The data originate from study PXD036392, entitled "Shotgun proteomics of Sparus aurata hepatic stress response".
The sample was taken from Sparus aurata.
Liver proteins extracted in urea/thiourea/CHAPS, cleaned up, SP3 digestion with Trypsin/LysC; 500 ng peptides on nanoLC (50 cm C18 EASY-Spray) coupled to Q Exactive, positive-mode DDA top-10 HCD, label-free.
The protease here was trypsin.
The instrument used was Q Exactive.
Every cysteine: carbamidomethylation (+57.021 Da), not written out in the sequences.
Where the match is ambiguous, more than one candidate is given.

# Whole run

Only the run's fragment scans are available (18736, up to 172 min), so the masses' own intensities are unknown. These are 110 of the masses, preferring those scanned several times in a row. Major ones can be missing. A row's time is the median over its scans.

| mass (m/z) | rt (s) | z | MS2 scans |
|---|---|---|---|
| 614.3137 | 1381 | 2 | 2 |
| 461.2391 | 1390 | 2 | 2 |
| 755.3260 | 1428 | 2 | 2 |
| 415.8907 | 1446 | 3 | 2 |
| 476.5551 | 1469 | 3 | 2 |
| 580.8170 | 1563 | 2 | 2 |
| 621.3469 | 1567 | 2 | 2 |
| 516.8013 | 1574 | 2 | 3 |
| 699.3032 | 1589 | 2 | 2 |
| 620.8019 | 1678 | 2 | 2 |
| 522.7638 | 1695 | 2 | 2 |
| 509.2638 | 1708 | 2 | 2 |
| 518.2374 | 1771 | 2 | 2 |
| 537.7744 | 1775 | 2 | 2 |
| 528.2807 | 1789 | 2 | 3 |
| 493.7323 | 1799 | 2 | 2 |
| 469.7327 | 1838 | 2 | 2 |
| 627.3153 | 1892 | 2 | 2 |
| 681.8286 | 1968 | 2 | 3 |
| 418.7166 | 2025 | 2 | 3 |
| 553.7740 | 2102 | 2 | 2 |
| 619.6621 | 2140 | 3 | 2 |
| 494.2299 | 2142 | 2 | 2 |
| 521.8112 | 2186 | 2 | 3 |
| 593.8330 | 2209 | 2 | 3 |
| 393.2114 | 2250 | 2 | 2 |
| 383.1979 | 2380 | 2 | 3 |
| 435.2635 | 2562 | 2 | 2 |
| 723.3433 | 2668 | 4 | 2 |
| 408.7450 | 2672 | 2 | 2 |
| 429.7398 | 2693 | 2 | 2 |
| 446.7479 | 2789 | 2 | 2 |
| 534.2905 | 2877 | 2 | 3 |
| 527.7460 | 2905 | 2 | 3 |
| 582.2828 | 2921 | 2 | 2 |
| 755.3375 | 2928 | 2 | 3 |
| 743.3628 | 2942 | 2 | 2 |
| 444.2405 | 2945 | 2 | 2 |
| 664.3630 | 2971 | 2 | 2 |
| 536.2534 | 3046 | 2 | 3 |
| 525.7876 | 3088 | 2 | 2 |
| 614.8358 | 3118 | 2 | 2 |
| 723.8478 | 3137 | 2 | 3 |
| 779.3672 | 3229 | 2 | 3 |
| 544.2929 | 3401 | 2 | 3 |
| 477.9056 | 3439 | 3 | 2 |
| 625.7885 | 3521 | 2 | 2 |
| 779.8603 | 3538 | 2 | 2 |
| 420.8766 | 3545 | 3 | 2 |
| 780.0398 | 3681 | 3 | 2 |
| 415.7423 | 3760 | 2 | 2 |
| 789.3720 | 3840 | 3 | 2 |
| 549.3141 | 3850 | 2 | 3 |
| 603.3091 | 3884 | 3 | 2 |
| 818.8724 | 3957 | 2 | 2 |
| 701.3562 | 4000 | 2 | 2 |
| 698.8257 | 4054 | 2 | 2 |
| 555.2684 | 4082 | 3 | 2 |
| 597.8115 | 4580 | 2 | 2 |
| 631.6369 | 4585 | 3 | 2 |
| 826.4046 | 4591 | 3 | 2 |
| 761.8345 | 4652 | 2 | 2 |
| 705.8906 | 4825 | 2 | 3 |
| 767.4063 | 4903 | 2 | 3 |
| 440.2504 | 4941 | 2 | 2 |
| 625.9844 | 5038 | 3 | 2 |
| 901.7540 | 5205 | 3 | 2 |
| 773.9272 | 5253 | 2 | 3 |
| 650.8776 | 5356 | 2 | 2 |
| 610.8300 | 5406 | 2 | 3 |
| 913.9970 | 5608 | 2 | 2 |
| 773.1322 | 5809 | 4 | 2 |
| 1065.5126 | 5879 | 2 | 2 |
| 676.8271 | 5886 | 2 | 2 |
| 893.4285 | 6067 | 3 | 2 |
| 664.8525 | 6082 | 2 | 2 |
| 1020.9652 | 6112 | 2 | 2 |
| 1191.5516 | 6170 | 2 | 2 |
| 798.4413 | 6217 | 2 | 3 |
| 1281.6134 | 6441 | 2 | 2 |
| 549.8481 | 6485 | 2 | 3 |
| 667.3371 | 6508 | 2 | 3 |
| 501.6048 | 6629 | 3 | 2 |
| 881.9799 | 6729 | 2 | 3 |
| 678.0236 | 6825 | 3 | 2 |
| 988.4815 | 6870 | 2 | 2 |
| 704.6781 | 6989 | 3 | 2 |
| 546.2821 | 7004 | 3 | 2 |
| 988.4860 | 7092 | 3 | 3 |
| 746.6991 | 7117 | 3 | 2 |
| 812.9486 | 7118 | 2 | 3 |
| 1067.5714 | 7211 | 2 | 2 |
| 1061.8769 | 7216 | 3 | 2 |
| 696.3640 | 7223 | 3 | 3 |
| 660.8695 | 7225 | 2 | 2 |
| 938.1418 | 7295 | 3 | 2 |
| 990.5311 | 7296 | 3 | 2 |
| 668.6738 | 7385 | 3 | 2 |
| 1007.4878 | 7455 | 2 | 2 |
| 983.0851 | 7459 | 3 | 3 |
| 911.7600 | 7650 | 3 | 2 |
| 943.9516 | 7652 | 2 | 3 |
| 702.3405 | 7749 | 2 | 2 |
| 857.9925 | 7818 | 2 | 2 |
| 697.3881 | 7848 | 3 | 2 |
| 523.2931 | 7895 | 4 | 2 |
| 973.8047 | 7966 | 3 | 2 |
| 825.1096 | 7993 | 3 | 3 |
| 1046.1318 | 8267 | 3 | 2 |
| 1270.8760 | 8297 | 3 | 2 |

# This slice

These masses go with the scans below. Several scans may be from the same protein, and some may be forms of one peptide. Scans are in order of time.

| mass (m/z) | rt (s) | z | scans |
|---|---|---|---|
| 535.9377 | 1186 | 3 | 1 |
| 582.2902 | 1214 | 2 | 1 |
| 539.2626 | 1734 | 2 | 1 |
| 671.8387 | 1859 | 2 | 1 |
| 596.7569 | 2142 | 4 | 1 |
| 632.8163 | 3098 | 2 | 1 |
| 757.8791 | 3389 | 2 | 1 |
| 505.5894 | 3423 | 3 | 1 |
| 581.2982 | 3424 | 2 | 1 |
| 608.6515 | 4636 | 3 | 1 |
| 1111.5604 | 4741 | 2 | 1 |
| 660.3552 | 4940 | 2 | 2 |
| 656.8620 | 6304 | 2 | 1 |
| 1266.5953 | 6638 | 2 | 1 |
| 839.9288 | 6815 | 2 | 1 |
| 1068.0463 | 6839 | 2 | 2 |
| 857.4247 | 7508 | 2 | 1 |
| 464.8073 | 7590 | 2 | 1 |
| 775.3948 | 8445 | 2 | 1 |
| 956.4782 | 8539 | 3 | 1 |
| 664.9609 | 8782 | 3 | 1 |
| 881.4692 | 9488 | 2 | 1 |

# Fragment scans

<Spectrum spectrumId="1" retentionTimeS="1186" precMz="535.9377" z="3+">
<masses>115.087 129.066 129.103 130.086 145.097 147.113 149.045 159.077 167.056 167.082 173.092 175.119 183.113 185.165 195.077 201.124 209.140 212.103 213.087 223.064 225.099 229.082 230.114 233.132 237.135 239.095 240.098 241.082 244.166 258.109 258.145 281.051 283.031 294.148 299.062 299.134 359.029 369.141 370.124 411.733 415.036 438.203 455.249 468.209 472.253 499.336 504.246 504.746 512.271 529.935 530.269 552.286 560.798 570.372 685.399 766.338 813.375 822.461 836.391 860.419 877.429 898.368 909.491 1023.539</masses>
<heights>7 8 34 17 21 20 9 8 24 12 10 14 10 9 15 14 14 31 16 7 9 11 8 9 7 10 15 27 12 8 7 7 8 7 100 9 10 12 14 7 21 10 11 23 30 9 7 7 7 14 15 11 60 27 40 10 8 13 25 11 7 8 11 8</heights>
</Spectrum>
Match: QEEVPNSHDAVRPK
Est. probability: 99%
Other possibilities: -
Source protein: ASPSCR1 tether for SLC2A4, UBX domain containing (aspscr1, A0A671TLF3)
Fragment ions:
147.113  y1+
244.166  y2+
499.336  y4+
570.372  y5+
685.399  y6+
822.461  y7+
411.733  y7++
909.491  y8+
455.249  y8++
1023.539  y9+
512.271  y9++
560.798  y10++
258.109  b2+
129.103  y1-H2O+
130.086  y1-NH3+
552.286  y10-NH3++
240.098  b2-H2O+
241.082  b2-NH3+
369.141  b3-H2O+
370.124  b3-NH3+
468.209  b4-H2O+
766.338  b7-H2O+
230.114  a2+
529.935  parent-H2O+++
212.103  internal PN
225.099  internal SH
299.134  internal PNS
530.269  parent-H2O+++ M+1

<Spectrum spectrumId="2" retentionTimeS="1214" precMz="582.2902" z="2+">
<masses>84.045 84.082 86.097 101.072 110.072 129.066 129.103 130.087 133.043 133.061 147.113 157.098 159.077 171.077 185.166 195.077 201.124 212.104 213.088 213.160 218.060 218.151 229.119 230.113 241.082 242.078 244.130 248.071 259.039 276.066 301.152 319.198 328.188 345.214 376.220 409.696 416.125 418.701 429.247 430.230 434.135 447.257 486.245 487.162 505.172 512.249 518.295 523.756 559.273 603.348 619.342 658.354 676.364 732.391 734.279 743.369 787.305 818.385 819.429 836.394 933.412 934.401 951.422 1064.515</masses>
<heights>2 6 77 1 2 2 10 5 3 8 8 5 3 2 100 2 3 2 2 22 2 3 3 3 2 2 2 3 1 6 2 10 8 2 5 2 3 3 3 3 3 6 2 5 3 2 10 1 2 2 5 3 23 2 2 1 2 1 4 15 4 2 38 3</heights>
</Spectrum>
Match: VIDCGTAQTAK
Est. probability: 99%
Other possibilities: -
Source protein: Soluble scavenger receptor cysteine-rich domain-containing protein SSC5D (LOC115573554, A0A671VY82)
Fragment ions:
147.113  y1+
218.151  y2+
319.198  y3+
447.257  y4+
518.295  y5+
619.342  y6+
676.364  y7+
836.394  y8+
418.701  y8++
951.422  y9+
1064.515  y10+
213.160  b2+
328.188  b3+
129.103  y1-H2O+
130.087  y1-NH3+
201.124  y2-NH3+
429.247  y4-H2O+
430.230  y4-NH3+
658.354  y7-H2O+
818.385  y8-H2O+
409.696  y8-H2O++
933.412  y9-H2O+
934.401  y9-NH3+
523.756  y10-H2O++
185.166  a2+
159.077  internal GT
212.104  internal QT-H2O
218.060  internal CG
229.119  internal ID
230.113  internal QT
248.071  internal DC-CO
276.066  internal DC
301.152  internal TAQ
434.135  internal DCGT
84.045  imm(Q-NH3)
84.082  imm(K-NH3)
86.097  imm(L/I)
101.072  imm(Q)
133.043  imm(C(cam))

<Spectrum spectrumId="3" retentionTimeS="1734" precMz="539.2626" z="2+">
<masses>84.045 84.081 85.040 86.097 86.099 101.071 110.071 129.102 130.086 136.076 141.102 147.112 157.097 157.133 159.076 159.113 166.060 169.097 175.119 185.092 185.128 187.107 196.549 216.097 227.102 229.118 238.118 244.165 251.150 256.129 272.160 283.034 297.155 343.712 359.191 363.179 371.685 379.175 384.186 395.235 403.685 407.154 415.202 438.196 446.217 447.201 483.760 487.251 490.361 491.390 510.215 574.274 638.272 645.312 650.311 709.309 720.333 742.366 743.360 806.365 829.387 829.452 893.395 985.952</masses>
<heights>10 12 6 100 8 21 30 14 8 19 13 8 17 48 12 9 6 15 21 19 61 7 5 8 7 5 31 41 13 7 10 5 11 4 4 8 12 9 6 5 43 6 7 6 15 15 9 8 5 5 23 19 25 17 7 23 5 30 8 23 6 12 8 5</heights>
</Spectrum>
Match: LASPAQMGM(+15.99)R
Est. probability: 60%
Other possibilities: LASPAQM(+15.99)GMR (40%)
Source protein: chymotrypsin (CTRB2, A0A671VC77)
Fragment ions under the best match:
175.119  y1+
379.175  y3+
510.215  y4+
638.272  y5+
709.309  y6+
806.365  y7+
403.685  y7++
893.395  y8+
447.201  y8++
185.128  b2+
272.160  b3+
446.217  y4-CH4SO+
574.274  y5-CH4SO+
645.312  y6-CH4SO+
742.366  y7-CH4SO+
371.685  y7-CH4SO++
415.202  y8-CH4SO++
438.196  y8-H2O++
157.133  a2+
244.165  a3+
141.102  internal PA-CO
157.097  internal SP-CO
159.076  internal AS
169.097  internal PA
185.092  internal SP
238.118  internal ASP-H2O
256.129  internal ASP
297.155  internal PAQ
384.186  internal SPAQ
84.045  imm(Q-NH3)
86.097  imm(L/I)
101.071  imm(Q)

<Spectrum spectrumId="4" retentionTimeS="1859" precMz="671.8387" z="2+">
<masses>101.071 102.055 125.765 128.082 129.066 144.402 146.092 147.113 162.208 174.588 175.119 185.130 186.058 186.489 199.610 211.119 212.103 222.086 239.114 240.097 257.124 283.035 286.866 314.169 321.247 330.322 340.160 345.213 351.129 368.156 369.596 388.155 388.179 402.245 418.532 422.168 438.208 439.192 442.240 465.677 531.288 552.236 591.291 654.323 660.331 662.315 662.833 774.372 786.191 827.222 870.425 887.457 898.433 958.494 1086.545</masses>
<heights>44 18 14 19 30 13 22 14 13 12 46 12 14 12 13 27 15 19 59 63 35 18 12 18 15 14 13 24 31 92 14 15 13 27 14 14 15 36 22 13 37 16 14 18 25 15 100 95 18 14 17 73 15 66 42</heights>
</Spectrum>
Match: QQQALNEENLR
Est. probability: 99%
Other possibilities: -
Source protein: ATPase family AAA domain containing 3A (ATAD3A, A0A671TGE2)
Fragment ions:
175.119  y1+
402.245  y3+
531.288  y4+
660.331  y5+
774.372  y6+
887.457  y7+
958.494  y8+
1086.545  y9+
257.124  b2+
870.425  y7-NH3+
239.114  b2-H2O+
240.097  b2-NH3+
368.156  b3-NH3+
438.208  b4-H2O+
439.192  b4-NH3+
101.071  a1+
662.833  parent-H2O++
185.130  internal AL
102.055  imm(E)

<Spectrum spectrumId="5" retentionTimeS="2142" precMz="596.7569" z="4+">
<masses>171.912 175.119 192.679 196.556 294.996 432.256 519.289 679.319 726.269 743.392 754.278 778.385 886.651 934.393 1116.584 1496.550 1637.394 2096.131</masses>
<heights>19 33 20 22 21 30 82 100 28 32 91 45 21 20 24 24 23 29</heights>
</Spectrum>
Match: GLGEHDCDHNEDAGVVCSASVR
Est. probability: 90%
Other possibilities: -
Source protein: Soluble scavenger receptor cysteine-rich domain-containing protein SSC5D (LOC115573554, A0A671VY82)
Fragment ions:
175.119  y1+
432.256  y4+
519.289  y5+
679.319  y6+
778.385  y7+
754.278  b14++

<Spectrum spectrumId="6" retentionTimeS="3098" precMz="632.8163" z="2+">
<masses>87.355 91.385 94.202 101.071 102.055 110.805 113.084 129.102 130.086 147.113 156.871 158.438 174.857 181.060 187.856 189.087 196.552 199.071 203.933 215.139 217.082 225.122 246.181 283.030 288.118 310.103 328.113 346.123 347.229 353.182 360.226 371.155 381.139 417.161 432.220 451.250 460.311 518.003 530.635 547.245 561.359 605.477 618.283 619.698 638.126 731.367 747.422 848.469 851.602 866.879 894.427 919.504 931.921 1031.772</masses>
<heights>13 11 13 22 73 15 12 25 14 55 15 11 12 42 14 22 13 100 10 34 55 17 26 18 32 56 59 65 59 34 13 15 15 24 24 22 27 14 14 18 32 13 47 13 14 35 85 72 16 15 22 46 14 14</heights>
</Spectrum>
Match: (+42.01)-SSEATGETITVK
Est. probability: 99%
Other possibilities: -
Source protein: OCIA domain containing 2 (OCIAD2, A0A671YB54)
Fragment ions:
147.113  y1+
246.181  y2+
347.229  y3+
460.311  y4+
561.359  y5+
747.422  y7+
848.469  y8+
919.504  y9+
217.082  b2+
346.123  b3+
417.161  b4+
129.102  y1-H2O+
130.086  y1-NH3+
451.250  y9-H2O++
199.071  b2-H2O+
328.113  b3-H2O+
102.055  a1+
189.087  a2+
215.139  internal TI
288.118  internal SEA

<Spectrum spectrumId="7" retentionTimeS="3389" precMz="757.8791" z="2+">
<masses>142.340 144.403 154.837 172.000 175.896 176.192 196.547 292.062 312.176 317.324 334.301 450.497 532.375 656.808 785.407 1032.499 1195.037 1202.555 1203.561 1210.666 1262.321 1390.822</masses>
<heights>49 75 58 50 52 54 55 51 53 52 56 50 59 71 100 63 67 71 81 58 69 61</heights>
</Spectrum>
Match: LAQSSGWGVMVSHR
Est. probability: 60%
Other possibilities: -
Source protein: Beta-enolase (ENO3, A0A671TWN1), if the peptide is right
Fragment ions:
312.176  y2+
785.407  y7+
1202.555  y11+
1203.561  b12+
656.808  y12-H2O++

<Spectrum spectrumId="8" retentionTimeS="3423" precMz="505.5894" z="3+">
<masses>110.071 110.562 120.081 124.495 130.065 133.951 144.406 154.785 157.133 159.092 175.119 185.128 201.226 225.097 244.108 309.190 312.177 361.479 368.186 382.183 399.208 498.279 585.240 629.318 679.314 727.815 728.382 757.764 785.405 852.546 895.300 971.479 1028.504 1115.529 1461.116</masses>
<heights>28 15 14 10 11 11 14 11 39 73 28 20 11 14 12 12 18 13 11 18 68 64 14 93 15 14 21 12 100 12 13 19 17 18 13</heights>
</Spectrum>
Match: LAQSSGWGVMVSHR
Est. probability: 99%
Other possibilities: -
Source protein: Beta-enolase (ENO3, A0A671TWN1)
Fragment ions:
175.119  y1+
312.177  y2+
399.208  y3+
498.279  y4+
629.318  y5+
728.382  y6+
785.405  y7+
971.479  y8+
1028.504  y9+
1115.529  y10+
185.128  b2+
382.183  y3-NH3+
157.133  a2+
225.097  internal SH
244.108  internal GW
110.071  imm(H)
159.092  imm(W)

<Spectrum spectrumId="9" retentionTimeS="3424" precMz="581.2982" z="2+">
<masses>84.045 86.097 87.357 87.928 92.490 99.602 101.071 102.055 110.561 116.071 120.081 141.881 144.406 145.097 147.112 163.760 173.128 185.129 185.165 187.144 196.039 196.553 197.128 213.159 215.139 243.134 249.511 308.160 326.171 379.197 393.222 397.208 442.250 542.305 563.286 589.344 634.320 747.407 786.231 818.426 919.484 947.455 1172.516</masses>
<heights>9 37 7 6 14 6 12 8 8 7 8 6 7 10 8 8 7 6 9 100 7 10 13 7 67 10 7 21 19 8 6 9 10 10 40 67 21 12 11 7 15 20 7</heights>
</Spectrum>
Match: TLENDPVFAR
Est. probability: 90%
Other possibilities: -
Source protein: Acyl-coenzyme A oxidase (ACOX3, A0A671WKM5)
Fragment ions:
393.222  y3+
589.344  y5+
947.455  y8+
215.139  b2+
197.128  b2-H2O+
326.171  b3-H2O+
187.144  a2+
243.134  internal LE
84.045  imm(E-H2O)
86.097  imm(L/I)
102.055  imm(E)
120.081  imm(F)

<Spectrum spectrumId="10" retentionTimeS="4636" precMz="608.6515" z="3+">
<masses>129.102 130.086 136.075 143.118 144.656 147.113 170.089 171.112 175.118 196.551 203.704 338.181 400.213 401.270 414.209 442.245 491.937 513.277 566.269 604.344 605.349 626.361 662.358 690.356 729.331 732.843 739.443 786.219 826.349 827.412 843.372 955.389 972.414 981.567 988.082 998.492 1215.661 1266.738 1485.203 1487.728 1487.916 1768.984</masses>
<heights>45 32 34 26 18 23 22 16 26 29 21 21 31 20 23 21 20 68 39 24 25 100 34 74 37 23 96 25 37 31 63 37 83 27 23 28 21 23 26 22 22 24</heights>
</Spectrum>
Match: LRNELLLENYNNYR
Est. probability: 99%
Other possibilities: -
Source protein: Myosin-9 (MYH9, A0A671YF98)
Fragment ions:
175.118  y1+
338.181  y2+
566.269  y4+
729.331  y5+
843.372  y6+
972.414  y7+
513.277  b4+
626.361  b5+
739.443  b6+
981.567  b8+
826.349  y6-NH3+
955.389  y7-NH3+
136.075  imm(Y)

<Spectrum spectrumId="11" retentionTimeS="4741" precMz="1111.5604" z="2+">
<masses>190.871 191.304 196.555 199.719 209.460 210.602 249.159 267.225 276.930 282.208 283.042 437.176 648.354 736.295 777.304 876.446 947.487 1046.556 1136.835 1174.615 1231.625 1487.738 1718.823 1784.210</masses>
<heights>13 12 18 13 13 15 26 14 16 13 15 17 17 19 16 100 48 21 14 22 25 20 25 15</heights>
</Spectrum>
Match: YLAGVSGSGAQGGAVAPMTGTIEK
Est. probability: 90%
Other possibilities: -
Source protein: Methylcrotonoyl-CoA carboxylase subunit alpha, mitochondrial (MCCC1, A0A671UIY4)
Fragment ions:
648.354  y6+
876.446  y8+
947.487  y9+
1046.556  y10+
1174.615  y12+
1231.625  y13+
1487.738  y16+
1718.823  y19+
249.159  a2+

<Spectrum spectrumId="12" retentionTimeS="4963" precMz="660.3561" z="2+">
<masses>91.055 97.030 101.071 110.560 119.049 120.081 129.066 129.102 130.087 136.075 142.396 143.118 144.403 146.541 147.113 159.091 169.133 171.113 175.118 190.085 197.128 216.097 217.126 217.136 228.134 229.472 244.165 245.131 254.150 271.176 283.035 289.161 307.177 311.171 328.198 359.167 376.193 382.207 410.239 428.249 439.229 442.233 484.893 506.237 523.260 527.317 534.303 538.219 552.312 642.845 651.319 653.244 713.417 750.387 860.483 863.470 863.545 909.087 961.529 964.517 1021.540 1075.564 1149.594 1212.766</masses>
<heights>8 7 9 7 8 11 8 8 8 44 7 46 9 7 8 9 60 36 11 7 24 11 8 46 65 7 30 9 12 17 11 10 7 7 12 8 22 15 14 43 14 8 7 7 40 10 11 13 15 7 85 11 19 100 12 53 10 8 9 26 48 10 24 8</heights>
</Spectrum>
Match: GLGAGTLVQFSNR
Est. probability: 99%
Other possibilities: -
Source protein: Soluble scavenger receptor cysteine-rich domain-containing protein SSC5D (LOC115573554, A0A671VY82)
Fragment ions:
175.118  y1+
289.161  y2+
376.193  y3+
523.260  y4+
651.319  y5+
750.387  y6+
863.470  y7+
964.517  y8+
1021.540  y9+
1149.594  y11+
171.113  b2+
228.134  b3+
359.167  y3-NH3+
506.237  y4-NH3+
439.229  b6-H2O+
552.312  b7-H2O+
143.118  a2+
129.066  internal GA
101.071  imm(Q)
120.081  imm(F)

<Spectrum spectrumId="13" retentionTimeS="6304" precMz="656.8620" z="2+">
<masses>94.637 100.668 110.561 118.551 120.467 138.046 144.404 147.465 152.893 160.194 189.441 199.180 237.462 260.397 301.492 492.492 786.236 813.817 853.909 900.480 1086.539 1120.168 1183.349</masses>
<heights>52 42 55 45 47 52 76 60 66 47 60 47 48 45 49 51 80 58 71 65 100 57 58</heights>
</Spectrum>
Match: LLGEAAFWLHR
Est. probability: 60%
Other possibilities: -
Source protein: UDP-glucuronosyltransferase (UGT1A1, A0A671XNX3), if the peptide is right
Fragment ions:
900.480  y7+
1086.539  y9+
199.180  a2+

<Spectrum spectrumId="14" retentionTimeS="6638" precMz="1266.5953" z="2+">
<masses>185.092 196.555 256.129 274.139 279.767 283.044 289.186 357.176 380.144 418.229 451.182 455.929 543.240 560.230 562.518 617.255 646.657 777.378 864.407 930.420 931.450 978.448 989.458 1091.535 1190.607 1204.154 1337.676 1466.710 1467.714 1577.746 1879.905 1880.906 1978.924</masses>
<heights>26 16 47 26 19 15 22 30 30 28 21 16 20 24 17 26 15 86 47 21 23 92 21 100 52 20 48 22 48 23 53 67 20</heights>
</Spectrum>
Match: TTATYDPSTQEFVINSPDFEAAK
Est. probability: 99%
Other possibilities: -
Source protein: Acyl-coenzyme A oxidase (ACOX3, A0A671WKM5)
Fragment ions:
289.186  y3+
418.229  y4+
777.378  y7+
864.407  y8+
978.448  y9+
1091.535  y10+
1190.607  y11+
1337.676  y12+
1466.710  y13+
1879.905  y17+
274.139  b3+
1577.746  y14-NH3+
931.450  y17-H2O++
989.458  y18-NH3++
185.092  b2-H2O+
256.129  b3-H2O+
357.176  b4-H2O+
380.144  internal TYD
451.182  internal ATYD
543.240  internal PSTQE
560.230  internal PDFEA
1880.906  y17+ M+1

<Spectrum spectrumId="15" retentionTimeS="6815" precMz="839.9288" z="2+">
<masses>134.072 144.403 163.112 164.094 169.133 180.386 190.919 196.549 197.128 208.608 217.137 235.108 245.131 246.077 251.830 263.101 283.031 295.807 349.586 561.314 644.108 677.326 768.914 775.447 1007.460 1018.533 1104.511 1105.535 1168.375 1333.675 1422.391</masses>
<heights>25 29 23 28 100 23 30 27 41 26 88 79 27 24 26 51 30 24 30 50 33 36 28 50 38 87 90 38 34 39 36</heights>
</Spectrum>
Match: LMTDSINETILLCR
Est. probability: 90%
Other possibilities: -
Source protein: Asparagine--tRNA ligase, cytoplasmic (NARS1, A0A671V3Q9)
Fragment ions:
561.314  y4+
775.447  y6+
1018.533  y8+
1333.675  y11+
245.131  b2+
217.137  a2+

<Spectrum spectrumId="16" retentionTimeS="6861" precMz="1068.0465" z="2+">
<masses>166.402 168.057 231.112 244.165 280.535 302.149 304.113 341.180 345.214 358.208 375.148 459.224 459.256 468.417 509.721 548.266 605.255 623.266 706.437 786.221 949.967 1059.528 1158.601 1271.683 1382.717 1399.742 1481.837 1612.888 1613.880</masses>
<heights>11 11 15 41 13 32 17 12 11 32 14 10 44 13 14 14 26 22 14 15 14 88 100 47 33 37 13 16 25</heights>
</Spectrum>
Match: FTASTDIQIVGDDLTVTNPK
Est. probability: 90%
Other possibilities: -
Source protein: Beta-enolase (ENO3, A0A671TWN1)
Fragment ions:
244.165  y2+
358.208  y3+
459.256  y4+
1059.528  y10+
1158.601  y11+
1271.683  y12+
1399.742  y13+
623.266  b6+
341.180  y3-NH3+
1382.717  y13-NH3+
231.112  b2-H2O+
302.149  b3-H2O+
605.255  b6-H2O+
304.113  internal STD
375.148  internal ASTD

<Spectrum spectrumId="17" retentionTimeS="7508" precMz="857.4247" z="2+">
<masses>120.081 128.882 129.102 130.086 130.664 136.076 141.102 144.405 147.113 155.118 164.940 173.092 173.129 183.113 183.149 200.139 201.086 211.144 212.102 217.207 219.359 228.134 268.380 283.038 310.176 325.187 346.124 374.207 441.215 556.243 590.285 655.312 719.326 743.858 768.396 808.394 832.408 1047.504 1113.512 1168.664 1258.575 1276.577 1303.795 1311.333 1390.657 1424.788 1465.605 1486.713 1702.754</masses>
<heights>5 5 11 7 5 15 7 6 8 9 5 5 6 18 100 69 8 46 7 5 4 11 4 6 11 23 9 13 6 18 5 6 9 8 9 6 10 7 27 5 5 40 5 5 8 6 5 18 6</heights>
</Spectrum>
Match: NLPIYSEEIVDMYK
Est. probability: 99%
Other possibilities: -
Source protein: Myosin-9 (MYH9, A0A671YF98)
Fragment ions:
147.113  y1+
310.176  y2+
441.215  y3+
556.243  y4+
655.312  y5+
768.396  y6+
1113.512  y9+
1276.577  y10+
1486.713  y12+
743.858  y12++
228.134  b2+
325.187  b3+
129.102  y1-H2O+
130.086  y1-NH3+
1258.575  y10-H2O+
200.139  a2+
183.149  internal LP-CO
211.144  internal LP
346.124  internal SEE
374.207  internal PIY
590.285  internal PIYSE
719.326  internal PIYSEE
136.076  imm(Y)

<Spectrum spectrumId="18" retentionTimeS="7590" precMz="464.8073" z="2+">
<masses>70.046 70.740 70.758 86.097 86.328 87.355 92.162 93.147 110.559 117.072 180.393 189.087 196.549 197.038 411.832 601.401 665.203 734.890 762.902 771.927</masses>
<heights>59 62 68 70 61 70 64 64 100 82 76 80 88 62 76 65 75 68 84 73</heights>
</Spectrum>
Match: TIIEILVK
Est. probability: 60%
Other possibilities: -
Source protein: Annexin (ANXA1, A0A671W6F6), if the peptide is right
Fragment ions:
601.401  y5+
86.097  imm(L/I)

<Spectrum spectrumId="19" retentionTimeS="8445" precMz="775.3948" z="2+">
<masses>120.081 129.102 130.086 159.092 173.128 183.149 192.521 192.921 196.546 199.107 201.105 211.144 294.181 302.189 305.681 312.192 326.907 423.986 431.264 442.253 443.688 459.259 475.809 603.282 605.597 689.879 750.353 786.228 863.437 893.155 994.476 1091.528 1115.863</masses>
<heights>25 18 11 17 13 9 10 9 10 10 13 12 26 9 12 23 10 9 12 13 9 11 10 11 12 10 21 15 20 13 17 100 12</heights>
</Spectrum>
Match: TPLFPMLFGGGQER
Est. probability: 99%
Other possibilities: -
Source protein: Selenocysteine lyase (SCLY, A0A671W1B2)
Fragment ions:
603.282  y6+
750.353  y7+
863.437  y8+
994.476  y9+
1091.528  y10+
199.107  b2+
312.192  b3+
459.259  b4+
294.181  b3-H2O+
431.264  a4+
183.149  internal PL-CO
211.144  internal PL
120.081  imm(F)

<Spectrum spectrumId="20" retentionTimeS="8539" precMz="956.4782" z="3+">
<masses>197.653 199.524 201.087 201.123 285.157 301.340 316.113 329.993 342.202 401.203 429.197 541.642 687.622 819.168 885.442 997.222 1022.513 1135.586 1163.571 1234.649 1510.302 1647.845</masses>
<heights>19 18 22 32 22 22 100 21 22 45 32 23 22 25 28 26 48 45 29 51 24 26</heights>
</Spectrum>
Match: AEDIIFTSGGTEANNLVLHTAVEYFR
Est. probability: 90%
Other possibilities: -
Source protein: Selenocysteine lyase (SCLY, A0A671W1B2)
Fragment ions:
885.442  y7+
1022.513  y8+
1135.586  y9+
1234.649  y10+
1163.571  y21++
201.087  b2+
316.113  b3+
429.197  b4+
401.203  a4+
342.202  internal DII

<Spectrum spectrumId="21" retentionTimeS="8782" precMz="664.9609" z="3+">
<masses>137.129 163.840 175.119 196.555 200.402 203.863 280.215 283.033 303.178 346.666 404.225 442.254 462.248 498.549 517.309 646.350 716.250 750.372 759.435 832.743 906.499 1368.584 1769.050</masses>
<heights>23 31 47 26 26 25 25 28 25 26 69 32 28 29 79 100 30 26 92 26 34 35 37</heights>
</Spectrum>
Match: SDMDTMQDYFLELTGAR
Est. probability: 90%
Other possibilities: -
Source protein: Glutaredoxin (thioltransferase) (GLRX, A0A671U4I7)
Fragment ions:
175.119  y1+
303.178  y3+
404.225  y4+
517.309  y5+
646.350  y6+
759.435  y7+
906.499  y8+

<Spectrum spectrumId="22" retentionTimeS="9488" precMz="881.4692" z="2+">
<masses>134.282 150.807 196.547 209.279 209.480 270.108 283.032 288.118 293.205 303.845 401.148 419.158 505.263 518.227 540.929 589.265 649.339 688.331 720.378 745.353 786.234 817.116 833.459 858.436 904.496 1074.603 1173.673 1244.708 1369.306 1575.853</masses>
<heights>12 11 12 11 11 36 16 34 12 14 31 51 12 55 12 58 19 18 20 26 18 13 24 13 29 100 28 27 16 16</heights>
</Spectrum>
Match: (+42.01)-ASSMVAVGLALAAAGFAGR
Est. probability: 99%
Other possibilities: -
Source protein: Mitochondrial import inner membrane translocase subunit TIM14 (Tim14, A0A0B4KJK2)
Fragment ions:
649.339  y7+
720.378  y8+
833.459  y9+
904.496  y10+
1074.603  y12+
1173.673  y13+
1244.708  y14+
288.118  b3+
419.158  b4+
518.227  b5+
589.265  b6+
688.331  b7+
745.353  b8+
858.436  b9+
270.108  b3-H2O+
401.148  b4-H2O+

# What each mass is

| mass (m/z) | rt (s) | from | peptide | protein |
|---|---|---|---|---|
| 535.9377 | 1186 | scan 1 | QEEVPNSHDAVRPK | aspscr1 |
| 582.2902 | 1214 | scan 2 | VIDCGTAQTAK | Soluble scavenger receptor cysteine-rich domain-containing protein SSC5D (A0A671VY82) |
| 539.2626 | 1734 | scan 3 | LASPAQMGM(+15.99)R (site uncertain) | CTRB2 |
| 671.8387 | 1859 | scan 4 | QQQALNEENLR | ATAD3A |
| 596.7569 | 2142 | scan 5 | GLGEHDCDHNEDAGVVCSASVR | Soluble scavenger receptor cysteine-rich domain-containing protein SSC5D (A0A671VY82) |
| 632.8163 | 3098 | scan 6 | (+42.01)-SSEATGETITVK | OCIAD2 |
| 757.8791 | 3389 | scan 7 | LAQSSGWGVMVSHR (uncertain) | ENO3, if the peptide is right |
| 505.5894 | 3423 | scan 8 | LAQSSGWGVMVSHR | ENO3 |
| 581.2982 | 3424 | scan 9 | TLENDPVFAR | ACOX3 |
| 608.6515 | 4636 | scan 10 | LRNELLLENYNNYR | MYH9 |
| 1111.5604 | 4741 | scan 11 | YLAGVSGSGAQGGAVAPMTGTIEK | MCCC1 |
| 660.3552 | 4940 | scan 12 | GLGAGTLVQFSNR | Soluble scavenger receptor cysteine-rich domain-containing protein SSC5D (A0A671VY82) |
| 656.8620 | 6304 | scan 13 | LLGEAAFWLHR (uncertain) | UGT1A1, if the peptide is right |
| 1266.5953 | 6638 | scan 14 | TTATYDPSTQEFVINSPDFEAAK | ACOX3 |
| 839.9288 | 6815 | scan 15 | LMTDSINETILLCR | NARS1 |
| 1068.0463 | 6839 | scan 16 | FTASTDIQIVGDDLTVTNPK | ENO3 |
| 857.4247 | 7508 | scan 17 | NLPIYSEEIVDMYK | MYH9 |
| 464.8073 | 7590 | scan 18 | TIIEILVK (uncertain) | ANXA1, if the peptide is right |
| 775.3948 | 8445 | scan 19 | TPLFPMLFGGGQER | SCLY |
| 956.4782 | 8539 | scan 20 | AEDIIFTSGGTEANNLVLHTAVEYFR | SCLY |
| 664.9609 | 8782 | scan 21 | SDMDTMQDYFLELTGAR | GLRX |
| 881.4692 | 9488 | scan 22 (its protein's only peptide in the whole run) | (+42.01)-ASSMVAVGLALAAAGFAGR | Tim14 (rests on one peptide) |

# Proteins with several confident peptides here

- Scans 2, 5 and 12: 3 peptides of Soluble scavenger receptor cysteine-rich domain-containing protein SSC5D (LOC115573554, A0A671VY82). These scans cover residues 316-337, 475-485 and 1189-1201 of its 1270 residues.
- Scans 8 and 16: 2 peptides of Beta-enolase (ENO3, A0A671TWN1). These scans cover residues 235-254 and 287-300 of its 362 residues. Scan 7 may belong here too.
- Scans 9 and 14: 2 peptides of Acyl-coenzyme A oxidase (ACOX3, A0A671WKM5). These scans cover residues 60-69 and 179-201 of its 707 residues.
- Scans 10 and 17: 2 peptides of Myosin-9 (MYH9, A0A671YF98). These scans cover residues 124-137 and 289-302 of its 1961 residues.
- Scans 19 and 20: 2 peptides of Selenocysteine lyase (SCLY, A0A671W1B2). These scans cover residues 125-150 and 308-321 of its 475 residues.